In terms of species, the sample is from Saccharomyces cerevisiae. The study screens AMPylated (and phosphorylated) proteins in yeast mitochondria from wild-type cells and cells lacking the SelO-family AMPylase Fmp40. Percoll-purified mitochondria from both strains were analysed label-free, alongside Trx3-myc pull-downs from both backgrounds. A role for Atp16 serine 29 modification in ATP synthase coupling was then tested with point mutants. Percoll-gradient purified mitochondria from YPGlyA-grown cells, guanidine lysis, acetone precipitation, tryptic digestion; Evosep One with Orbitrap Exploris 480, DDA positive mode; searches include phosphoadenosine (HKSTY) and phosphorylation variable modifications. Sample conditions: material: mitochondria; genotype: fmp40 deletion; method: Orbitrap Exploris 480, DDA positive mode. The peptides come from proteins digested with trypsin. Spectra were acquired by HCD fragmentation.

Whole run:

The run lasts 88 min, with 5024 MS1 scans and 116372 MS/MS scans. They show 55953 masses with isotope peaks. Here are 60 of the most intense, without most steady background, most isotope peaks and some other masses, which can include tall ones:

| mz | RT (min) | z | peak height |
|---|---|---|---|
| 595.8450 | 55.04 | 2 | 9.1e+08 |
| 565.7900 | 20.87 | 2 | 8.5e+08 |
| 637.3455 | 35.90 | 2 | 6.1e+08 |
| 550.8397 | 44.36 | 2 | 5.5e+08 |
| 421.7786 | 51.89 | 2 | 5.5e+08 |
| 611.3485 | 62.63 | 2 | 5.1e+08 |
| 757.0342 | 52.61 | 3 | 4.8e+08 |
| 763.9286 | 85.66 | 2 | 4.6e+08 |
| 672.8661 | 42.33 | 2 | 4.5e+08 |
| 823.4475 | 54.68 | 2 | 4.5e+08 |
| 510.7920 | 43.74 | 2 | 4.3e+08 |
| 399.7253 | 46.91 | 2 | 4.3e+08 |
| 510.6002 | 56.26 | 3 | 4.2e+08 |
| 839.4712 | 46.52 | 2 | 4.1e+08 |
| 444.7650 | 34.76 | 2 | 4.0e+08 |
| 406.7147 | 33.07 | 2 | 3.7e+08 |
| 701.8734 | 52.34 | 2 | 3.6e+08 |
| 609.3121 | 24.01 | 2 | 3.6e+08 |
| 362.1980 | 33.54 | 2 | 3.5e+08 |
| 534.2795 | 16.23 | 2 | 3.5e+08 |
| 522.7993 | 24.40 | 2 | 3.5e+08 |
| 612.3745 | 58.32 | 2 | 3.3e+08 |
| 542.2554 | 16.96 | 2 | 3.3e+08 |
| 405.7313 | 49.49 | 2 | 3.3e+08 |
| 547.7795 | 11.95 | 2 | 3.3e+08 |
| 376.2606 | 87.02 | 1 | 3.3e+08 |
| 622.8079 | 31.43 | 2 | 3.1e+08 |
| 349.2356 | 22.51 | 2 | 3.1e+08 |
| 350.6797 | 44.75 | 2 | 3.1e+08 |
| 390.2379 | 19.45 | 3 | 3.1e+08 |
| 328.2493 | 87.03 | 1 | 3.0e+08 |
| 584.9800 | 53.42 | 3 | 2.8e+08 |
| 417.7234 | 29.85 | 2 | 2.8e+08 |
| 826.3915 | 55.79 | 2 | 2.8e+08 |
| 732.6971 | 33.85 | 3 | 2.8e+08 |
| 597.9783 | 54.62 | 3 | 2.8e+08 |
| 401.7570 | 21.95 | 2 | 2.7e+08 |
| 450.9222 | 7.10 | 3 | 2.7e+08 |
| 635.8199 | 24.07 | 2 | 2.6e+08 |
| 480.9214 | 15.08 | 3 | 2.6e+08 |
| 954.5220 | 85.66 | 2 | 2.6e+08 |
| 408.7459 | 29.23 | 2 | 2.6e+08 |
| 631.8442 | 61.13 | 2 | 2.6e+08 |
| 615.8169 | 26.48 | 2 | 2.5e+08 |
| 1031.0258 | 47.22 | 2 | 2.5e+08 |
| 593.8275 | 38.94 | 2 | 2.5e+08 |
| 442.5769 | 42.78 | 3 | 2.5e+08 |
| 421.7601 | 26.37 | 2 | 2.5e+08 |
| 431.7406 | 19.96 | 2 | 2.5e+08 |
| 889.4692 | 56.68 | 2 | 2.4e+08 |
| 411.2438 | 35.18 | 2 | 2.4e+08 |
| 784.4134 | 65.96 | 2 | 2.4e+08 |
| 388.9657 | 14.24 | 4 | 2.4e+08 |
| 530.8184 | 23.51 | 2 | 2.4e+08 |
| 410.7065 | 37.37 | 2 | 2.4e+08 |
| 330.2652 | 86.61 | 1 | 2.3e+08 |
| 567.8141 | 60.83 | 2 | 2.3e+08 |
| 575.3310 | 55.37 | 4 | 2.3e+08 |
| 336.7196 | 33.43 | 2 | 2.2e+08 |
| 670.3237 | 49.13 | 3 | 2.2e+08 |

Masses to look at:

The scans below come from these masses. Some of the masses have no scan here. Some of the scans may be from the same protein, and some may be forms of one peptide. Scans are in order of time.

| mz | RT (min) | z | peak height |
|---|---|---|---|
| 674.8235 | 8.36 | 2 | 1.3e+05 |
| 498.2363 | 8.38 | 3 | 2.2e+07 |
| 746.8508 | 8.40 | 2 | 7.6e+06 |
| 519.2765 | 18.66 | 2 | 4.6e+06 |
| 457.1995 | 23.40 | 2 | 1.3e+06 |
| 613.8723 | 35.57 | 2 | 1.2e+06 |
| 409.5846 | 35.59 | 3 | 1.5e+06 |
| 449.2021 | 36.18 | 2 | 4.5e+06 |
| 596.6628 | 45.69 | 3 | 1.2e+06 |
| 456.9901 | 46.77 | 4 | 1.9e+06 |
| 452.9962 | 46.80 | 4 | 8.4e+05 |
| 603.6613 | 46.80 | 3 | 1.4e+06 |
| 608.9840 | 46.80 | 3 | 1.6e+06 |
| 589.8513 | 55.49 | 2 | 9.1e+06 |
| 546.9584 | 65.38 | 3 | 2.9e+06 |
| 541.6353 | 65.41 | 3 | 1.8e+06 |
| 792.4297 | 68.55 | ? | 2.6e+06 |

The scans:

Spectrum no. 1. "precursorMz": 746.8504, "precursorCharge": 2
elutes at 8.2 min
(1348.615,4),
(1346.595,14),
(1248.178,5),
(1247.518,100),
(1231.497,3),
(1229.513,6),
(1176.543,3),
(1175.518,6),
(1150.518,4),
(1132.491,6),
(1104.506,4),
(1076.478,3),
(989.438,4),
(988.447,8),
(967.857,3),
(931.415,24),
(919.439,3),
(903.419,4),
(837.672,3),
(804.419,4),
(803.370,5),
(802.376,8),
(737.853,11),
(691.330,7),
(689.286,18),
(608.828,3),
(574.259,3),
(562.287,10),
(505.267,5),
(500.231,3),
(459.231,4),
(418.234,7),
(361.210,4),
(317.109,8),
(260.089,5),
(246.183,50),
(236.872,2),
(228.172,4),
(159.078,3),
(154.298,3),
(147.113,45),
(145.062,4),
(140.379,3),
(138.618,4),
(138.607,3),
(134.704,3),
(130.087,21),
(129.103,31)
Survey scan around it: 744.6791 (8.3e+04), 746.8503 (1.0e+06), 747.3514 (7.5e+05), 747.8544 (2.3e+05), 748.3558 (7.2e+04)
Ranking:
1) GSSARDDIEGSGDVK - almost certain
From: 2-oxoglutarate dehydrogenase, mitochondrial (KGD1, P20967)
Marked peaks:
1247.52	b13
246.18	y2
147.11	y1
129.10	y1-H2O
931.42	b9
130.09	y1-NH3
689.29	b7
1346.60	b14
737.85	precursor-H2O²⁺
562.29	y6
802.38	b8
317.11	internal-GSGD
988.45	b10
691.33	y7
418.23	y4
1132.49	b12
1229.51	b13-H2O
505.27	y5
260.09	internal-SGD
459.23	b5
1348.62	y13
228.17	y2-H2O
903.42	a9
145.06	b2
804.42	y8
361.21	y3
574.26	b6
159.08	internal-SA
919.44	y9

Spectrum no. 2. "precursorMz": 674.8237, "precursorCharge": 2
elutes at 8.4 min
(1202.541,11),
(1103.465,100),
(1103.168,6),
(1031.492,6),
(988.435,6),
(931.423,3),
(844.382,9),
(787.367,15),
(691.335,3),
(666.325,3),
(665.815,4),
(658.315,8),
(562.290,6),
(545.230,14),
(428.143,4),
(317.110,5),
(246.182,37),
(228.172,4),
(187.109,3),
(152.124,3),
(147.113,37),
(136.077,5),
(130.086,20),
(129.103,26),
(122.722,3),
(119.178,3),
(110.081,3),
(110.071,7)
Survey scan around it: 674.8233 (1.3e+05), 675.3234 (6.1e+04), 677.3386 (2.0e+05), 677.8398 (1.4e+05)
Relative to scan 1, this peptide measures about 144.05 Da lighter. Recurring here: that scan's y1, y2, y6 and y7. Shifted by that mass: that scan's b7 to 545.23 (b5 here), b8 to 658.32 (b6 here), b9 to 787.37 (b7 here), b10 to 844.38 (b8 here), b12 to 988.44 (b10 here).
Ranking:
1) SARDDIEGSGDVK - almost certain
From: 2-oxoglutarate dehydrogenase, mitochondrial (KGD1, P20967)
Marked peaks:
1103.47	b11
246.18	y2
147.11	y1
129.10	y1-H2O
130.09	y1-NH3
787.37	b7
545.23	b5
1202.54	b12
844.38	b8
658.32	b6
988.44	b10
562.29	y6
317.11	internal-GSGD
665.82	precursor-H2O²⁺
228.17	y2-H2O
691.34	y7
931.42	b9

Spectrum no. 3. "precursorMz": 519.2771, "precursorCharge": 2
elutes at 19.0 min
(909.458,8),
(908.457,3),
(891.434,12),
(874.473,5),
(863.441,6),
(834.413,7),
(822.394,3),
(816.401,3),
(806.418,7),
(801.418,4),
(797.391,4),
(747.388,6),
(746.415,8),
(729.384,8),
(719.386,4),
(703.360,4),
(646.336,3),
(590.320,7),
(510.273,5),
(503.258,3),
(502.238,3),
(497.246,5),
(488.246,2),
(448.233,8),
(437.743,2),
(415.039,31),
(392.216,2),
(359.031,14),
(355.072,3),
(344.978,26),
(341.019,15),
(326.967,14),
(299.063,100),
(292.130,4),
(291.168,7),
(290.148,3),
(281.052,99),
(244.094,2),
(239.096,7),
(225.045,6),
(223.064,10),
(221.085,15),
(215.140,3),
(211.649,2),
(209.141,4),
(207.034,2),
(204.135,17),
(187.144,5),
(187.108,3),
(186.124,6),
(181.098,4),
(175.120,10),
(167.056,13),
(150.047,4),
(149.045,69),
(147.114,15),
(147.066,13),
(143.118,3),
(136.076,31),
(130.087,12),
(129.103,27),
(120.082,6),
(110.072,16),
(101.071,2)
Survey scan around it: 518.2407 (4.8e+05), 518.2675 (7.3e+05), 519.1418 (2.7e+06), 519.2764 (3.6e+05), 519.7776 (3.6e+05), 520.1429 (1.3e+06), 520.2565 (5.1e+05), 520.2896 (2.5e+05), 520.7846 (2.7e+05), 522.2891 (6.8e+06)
Ranking:
1) YQRPTTSGK - almost certain
From: 2-oxoglutarate dehydrogenase, mitochondrial (KGD1, P20967)
Marked peaks:
136.08	Y immonium
129.10	y1-H2O
204.14	y2
147.11	y1
891.43	b8
130.09	y1-NH3
448.23	b3
746.42	y7
729.38	y7-NH3
834.41	b7
291.17	y3
806.42	a7
590.32	y6
863.44	a8
186.12	y2-H2O
747.39	b6
510.27	precursor-H2O²⁺
874.47	y8
292.13	b2
719.39	a6
646.34	b5
816.40	b7-H2O
187.11	y2-NH3
437.74	y8²⁺
392.22	y4
101.07	Q immonium

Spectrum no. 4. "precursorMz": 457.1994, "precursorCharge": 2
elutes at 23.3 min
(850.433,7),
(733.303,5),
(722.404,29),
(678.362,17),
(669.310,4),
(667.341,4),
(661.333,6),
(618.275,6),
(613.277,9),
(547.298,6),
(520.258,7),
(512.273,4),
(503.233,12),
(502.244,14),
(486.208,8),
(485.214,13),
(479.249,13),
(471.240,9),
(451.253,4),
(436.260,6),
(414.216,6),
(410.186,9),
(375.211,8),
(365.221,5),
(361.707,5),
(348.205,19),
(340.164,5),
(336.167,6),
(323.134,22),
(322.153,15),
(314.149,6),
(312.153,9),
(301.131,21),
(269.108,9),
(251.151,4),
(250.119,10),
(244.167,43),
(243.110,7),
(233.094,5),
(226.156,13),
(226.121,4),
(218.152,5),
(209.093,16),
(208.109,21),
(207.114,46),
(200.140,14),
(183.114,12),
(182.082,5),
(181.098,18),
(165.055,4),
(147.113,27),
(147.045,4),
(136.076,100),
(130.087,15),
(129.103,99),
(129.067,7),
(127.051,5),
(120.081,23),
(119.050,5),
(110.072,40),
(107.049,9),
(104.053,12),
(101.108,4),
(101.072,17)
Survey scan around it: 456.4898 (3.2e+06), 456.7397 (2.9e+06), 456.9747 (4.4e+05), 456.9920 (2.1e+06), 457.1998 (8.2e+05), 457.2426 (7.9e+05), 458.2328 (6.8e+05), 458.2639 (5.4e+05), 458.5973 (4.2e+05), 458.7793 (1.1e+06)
Ranking:
1) YHLGM(ox)NY - about even
From: 2-oxoglutarate dehydrogenase, mitochondrial (KGD1, P20967), if the peptide is right
Marked peaks:
136.08	Y immonium
110.07	H immonium
301.13	b2
104.05	M immonium
471.24	b4
613.28	y5
414.22	b3
618.28	b5
182.08	y1
733.30	y6-NH3

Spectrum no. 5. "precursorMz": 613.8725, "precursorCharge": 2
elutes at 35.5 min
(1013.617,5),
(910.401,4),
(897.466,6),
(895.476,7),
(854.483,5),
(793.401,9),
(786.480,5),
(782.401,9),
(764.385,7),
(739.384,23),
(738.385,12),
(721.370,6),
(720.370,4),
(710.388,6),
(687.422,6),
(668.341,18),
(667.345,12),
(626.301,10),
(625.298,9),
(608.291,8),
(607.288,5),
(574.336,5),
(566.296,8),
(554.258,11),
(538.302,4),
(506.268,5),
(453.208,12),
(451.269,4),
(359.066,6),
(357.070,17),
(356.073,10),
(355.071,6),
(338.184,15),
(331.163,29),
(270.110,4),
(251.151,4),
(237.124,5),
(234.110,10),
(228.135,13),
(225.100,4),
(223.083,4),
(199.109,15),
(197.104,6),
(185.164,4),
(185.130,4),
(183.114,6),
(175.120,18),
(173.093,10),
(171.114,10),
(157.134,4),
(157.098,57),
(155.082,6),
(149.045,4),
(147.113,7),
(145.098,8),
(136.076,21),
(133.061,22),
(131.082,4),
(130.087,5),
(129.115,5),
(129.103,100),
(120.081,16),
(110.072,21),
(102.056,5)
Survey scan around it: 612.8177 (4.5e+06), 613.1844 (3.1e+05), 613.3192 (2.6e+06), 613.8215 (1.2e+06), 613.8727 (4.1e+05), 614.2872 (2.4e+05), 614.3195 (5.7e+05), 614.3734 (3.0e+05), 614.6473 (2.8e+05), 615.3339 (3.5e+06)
Ranking:
1) GRLNVLSNVVR - highly likely
From: 2-oxoglutarate dehydrogenase, mitochondrial (KGD1, P20967)
Marked peaks:
175.12	y1
197.10	b2-NH3
687.42	y6
1013.62	y9
854.48	b8
574.34	y5
786.48	y7
129.12	R immonium

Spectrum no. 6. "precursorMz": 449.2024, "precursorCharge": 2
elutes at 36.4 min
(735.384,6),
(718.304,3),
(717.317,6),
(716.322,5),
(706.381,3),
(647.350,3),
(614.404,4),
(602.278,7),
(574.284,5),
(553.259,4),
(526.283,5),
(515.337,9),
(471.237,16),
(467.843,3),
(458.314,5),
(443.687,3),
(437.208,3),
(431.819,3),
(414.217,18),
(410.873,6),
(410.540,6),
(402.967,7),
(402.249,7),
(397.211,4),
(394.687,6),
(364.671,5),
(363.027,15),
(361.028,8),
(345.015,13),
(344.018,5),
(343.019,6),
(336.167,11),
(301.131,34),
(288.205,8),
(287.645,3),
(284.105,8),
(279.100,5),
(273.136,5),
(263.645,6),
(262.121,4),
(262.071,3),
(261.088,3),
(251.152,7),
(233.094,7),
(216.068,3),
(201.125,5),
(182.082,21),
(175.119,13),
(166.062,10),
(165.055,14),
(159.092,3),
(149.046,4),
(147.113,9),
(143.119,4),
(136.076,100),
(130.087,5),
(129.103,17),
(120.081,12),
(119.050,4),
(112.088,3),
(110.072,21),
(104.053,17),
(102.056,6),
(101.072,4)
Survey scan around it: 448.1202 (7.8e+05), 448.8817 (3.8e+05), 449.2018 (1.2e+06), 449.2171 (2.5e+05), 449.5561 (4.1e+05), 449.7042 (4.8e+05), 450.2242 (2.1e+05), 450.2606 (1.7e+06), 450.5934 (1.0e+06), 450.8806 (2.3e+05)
Ranking:
1) YHLGMNY - highly likely
From: 2-oxoglutarate dehydrogenase, mitochondrial (KGD1, P20967)
Marked peaks:
136.08	Y immonium
301.13	b2
110.07	H immonium
182.08	y1
414.22	b3
104.05	M immonium
471.24	b4
602.28	b5
251.15	internal-HL
716.32	b6
273.14	a2
574.28	a5
279.10	y2-NH3

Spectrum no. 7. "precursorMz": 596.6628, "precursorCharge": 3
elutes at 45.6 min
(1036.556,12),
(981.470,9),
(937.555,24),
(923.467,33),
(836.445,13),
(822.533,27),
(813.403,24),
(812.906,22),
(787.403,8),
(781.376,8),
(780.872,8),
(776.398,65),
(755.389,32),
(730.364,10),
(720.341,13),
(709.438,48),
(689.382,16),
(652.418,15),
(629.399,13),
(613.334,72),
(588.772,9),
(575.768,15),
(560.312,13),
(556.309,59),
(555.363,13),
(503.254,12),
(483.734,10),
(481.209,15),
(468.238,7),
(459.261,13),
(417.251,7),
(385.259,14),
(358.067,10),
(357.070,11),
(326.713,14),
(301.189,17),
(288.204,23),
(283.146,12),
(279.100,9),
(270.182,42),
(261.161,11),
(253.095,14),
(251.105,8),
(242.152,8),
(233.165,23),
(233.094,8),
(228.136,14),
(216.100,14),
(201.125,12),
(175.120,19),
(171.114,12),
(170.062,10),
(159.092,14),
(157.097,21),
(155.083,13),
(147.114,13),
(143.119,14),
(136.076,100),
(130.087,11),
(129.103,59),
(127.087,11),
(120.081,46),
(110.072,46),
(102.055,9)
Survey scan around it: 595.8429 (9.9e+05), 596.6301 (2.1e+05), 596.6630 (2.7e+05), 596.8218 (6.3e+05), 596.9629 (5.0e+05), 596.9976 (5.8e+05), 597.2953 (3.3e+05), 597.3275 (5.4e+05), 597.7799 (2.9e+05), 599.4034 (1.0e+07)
Ranking:
1) HDLDKEIN(deam)LGPGILPR - almost certain
From: 2-oxoglutarate dehydrogenase, mitochondrial (KGD1, P20967)
Marked peaks:
709.44	y7
110.07	H immonium
822.53	y8
937.56	y9
175.12	y1
481.21	b4
652.42	y6
385.26	y3
326.71	y6²⁺
253.10	b2
555.36	y5
720.34	b6-H2O
483.73	b8²⁺
102.06	E immonium

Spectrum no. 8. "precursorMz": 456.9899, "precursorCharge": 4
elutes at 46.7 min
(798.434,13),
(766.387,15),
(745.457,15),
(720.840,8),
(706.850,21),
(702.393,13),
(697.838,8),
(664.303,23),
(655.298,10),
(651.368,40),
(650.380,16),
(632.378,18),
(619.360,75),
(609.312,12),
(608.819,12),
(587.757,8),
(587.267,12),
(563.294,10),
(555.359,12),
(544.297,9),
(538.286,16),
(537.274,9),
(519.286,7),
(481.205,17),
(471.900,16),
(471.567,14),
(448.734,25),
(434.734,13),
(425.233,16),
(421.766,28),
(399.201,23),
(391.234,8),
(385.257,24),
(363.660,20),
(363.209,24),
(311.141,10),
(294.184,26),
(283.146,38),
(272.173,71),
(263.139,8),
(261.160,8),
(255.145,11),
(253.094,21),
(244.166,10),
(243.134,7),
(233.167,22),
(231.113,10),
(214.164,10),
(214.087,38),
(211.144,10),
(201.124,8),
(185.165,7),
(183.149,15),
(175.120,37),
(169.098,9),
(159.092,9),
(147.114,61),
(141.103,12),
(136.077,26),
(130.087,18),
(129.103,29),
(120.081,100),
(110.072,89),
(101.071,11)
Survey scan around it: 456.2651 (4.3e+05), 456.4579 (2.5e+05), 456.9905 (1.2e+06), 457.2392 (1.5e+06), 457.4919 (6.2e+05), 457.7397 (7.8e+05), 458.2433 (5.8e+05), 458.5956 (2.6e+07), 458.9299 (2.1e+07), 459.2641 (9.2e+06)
Against scan 7, the neutral mass is about 36.96 Da heavier. Shared peaks include scan 7's b2, b4, y1, y3 and y5.
Ranking:
1) HDLDKEINLGPGILPR, carrying a calcium ion in place of two protons (+37.947 Da) at an undetermined site - highly likely
From: 2-oxoglutarate dehydrogenase, mitochondrial (KGD1, P20967)
Marked peaks:
110.07	H immonium
272.17	y2
175.12	y1
385.26	y3
664.30	b12²⁺
253.09	b2
481.21	b4
555.36	y5
608.82	y11²⁺
587.27	b10²⁺
255.15	y2-NH3
655.30	b12-H2O²⁺
563.29	y15³⁺
720.84	b13²⁺

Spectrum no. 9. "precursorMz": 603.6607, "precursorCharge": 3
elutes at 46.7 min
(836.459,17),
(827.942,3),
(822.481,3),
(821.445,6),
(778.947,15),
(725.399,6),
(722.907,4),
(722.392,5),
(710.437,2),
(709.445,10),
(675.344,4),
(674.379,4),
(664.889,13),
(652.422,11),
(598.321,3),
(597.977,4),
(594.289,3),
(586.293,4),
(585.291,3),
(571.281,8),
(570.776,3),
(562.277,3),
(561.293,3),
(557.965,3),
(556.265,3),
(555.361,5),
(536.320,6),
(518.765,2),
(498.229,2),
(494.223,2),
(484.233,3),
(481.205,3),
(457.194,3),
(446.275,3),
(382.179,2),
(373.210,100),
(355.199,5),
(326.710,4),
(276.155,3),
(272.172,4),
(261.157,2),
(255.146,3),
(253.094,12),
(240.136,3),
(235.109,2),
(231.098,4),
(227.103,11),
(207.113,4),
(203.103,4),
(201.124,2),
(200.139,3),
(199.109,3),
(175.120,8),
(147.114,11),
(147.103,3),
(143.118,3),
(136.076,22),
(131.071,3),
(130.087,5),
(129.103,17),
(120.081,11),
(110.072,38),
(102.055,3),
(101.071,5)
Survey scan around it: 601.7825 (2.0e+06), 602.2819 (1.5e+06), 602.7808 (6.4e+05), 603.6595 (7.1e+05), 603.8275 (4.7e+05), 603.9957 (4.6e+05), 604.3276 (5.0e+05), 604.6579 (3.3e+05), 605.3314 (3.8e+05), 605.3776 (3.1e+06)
Relative to scan 8, this peptide measures about 15.97 Da lighter. Recurring here: scan 8's b2, b4, y1, y2 and y5.
Ranking:
1) HDLDKEINLGPGILPR + a sodium ion in place of a proton (+21.982 Da) (site open) - highly likely
From: 2-oxoglutarate dehydrogenase, mitochondrial (KGD1, P20967)
Marked peaks:
110.07	H immonium
836.46	y15²⁺
778.95	y14²⁺
664.89	y12²⁺
253.09	b2
652.42	y6
709.45	y7
175.12	y1
555.36	y5
722.39	y13²⁺
272.17	y2
597.98	precursor-NH3³⁺
326.71	y6²⁺
481.21	b4
570.78	b10-NH3²⁺
255.15	y2-NH3
827.94	y15-NH3²⁺
494.22	b8²⁺

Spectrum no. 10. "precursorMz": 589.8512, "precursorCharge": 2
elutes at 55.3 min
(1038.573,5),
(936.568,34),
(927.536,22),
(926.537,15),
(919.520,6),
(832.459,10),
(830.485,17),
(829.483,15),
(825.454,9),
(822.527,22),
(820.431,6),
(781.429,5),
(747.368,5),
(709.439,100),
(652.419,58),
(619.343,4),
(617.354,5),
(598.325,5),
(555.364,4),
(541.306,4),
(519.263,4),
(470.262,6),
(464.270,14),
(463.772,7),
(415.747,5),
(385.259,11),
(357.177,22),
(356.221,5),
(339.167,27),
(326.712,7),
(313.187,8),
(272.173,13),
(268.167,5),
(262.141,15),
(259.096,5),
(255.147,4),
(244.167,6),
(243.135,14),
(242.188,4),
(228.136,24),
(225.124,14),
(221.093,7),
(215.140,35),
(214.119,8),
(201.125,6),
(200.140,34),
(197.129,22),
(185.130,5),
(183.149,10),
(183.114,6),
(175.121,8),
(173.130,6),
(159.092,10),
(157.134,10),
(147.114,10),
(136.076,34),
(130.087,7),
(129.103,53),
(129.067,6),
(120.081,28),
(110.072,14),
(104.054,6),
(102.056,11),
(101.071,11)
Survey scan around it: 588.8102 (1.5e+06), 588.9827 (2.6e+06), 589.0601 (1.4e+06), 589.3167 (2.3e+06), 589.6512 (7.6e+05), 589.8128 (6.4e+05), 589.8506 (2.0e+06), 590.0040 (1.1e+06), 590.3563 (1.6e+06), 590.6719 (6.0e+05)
Compared with scan 7, this peptide measures about 609.28 Da lighter. Recurring here: that scan's y1, y3, y5, y6, y6²⁺, y7 and y8.
Ranking:
1) EINLGPGILPR - almost certain
From: 2-oxoglutarate dehydrogenase, mitochondrial (KGD1, P20967)
Marked peaks:
709.44	y7
652.42	y6
215.14	a2
200.14	internal-IN-CO
936.57	y9
339.17	b3-H2O
228.14	internal-IN
822.53	y8
357.18	b3
243.14	b2
225.12	b2-H2O
272.17	y2
102.06	a1
385.26	y3
175.12	y1
326.71	y6²⁺
470.26	b4
268.17	internal-LGP
555.36	y5
255.15	y2-NH3

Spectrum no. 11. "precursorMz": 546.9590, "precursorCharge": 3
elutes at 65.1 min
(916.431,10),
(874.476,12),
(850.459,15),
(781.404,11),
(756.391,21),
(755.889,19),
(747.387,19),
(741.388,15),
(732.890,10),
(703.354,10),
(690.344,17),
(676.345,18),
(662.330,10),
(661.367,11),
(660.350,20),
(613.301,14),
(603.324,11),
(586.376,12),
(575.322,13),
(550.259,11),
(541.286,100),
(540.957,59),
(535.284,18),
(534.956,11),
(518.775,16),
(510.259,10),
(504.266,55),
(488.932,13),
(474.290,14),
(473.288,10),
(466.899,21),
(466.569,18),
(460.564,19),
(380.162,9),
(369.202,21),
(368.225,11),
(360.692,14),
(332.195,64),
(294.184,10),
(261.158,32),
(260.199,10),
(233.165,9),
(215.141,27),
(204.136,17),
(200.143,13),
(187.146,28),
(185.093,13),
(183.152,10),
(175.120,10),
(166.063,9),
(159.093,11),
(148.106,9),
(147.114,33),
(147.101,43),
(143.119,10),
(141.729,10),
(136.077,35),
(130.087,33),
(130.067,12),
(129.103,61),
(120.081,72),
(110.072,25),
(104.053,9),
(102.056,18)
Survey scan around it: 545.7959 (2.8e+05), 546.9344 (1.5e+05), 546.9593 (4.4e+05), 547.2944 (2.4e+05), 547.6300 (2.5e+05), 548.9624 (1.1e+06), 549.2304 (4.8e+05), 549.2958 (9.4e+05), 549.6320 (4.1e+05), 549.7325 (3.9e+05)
Ranking:
1) RFGLEGLESVVPGIK with a calcium ion in place of two protons (+37.947 Da) (unlocalised) - less likely
From: 2-oxoglutarate dehydrogenase, mitochondrial (KGD1, P20967), if the peptide is right
Marked peaks:
541.29	precursor-NH3³⁺
120.08	F immonium
129.10	y1-H2O
540.96	precursor-H2O³⁺
130.09	y1-NH3
147.11	y1
660.35	b6
102.06	E immonium
690.34	b13²⁺
518.78	y10²⁺
613.30	b11²⁺
474.29	b4
603.32	b5
260.20	y2
732.89	y14-H2O²⁺
510.26	y10-NH3²⁺

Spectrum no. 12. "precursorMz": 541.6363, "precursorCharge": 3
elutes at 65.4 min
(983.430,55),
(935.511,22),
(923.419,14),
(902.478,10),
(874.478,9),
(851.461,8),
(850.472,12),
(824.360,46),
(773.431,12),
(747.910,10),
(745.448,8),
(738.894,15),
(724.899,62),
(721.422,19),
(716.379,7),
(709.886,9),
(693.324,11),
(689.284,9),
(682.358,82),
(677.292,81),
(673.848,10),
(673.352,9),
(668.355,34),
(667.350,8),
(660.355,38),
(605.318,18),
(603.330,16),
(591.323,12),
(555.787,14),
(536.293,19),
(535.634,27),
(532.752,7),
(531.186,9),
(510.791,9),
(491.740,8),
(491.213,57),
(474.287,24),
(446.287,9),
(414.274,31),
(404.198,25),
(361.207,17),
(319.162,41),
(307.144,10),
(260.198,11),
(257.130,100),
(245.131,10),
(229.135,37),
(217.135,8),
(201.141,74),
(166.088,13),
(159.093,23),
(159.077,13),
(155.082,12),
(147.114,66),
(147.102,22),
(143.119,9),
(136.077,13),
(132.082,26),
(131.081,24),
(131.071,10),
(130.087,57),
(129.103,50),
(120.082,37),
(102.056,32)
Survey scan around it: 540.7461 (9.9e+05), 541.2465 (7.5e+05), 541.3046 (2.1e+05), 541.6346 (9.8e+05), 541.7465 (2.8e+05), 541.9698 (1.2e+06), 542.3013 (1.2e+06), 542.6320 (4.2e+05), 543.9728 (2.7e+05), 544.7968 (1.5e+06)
Ranking: no peptide assigned

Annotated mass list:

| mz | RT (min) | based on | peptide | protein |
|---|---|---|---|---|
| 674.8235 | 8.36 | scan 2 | SARDDIEGSGDVK | KGD1 |
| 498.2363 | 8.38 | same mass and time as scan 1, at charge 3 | GSSARDDIEGSGDVK | KGD1 |
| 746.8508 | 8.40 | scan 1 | GSSARDDIEGSGDVK | KGD1 |
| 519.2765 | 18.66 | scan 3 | YQRPTTSGK | KGD1 |
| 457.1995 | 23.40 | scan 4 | YHLGM(ox)NY (uncertain) | KGD1, if the peptide is right |
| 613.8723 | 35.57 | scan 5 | GRLNVLSNVVR | KGD1 |
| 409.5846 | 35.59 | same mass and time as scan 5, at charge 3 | GRLNVLSNVVR | KGD1 |
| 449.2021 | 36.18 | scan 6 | YHLGMNY | KGD1 |
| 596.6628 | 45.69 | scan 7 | HDLDKEIN(deam)LGPGILPR | KGD1 |
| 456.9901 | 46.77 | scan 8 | HDLDKEINLGPGILPR with a calcium ion in place of two protons (+37.947 Da); the site is not settled | KGD1 |
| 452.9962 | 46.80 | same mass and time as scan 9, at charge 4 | HDLDKEINLGPGILPR with a sodium ion in place of a proton (+21.982 Da) (unlocalised) | KGD1 |
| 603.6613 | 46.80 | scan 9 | HDLDKEINLGPGILPR plus a sodium ion in place of a proton (+21.982 Da), site not determined | KGD1 |
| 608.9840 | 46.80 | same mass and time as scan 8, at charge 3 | HDLDKEINLGPGILPR with a calcium ion in place of two protons (+37.947 Da) (unlocalised) | KGD1 |
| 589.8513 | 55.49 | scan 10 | EINLGPGILPR | KGD1 |
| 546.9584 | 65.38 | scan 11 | RFGLEGLESVVPGIK with a calcium ion in place of two protons (+37.947 Da) (unlocalised) (only a guess) | KGD1, if the peptide is right |
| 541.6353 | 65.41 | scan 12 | no label | - |
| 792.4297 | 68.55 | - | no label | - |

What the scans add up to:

- Scans 1, 2, 3, 5, 6, 7, 8, 9 and 10: 7 peptides of 2-oxoglutarate dehydrogenase, mitochondrial (KGD1, P20967). These scans cover residues 171-186, 307-317 and 329-358 of its 1014 residues. Scans 4 and 11 may belong here too.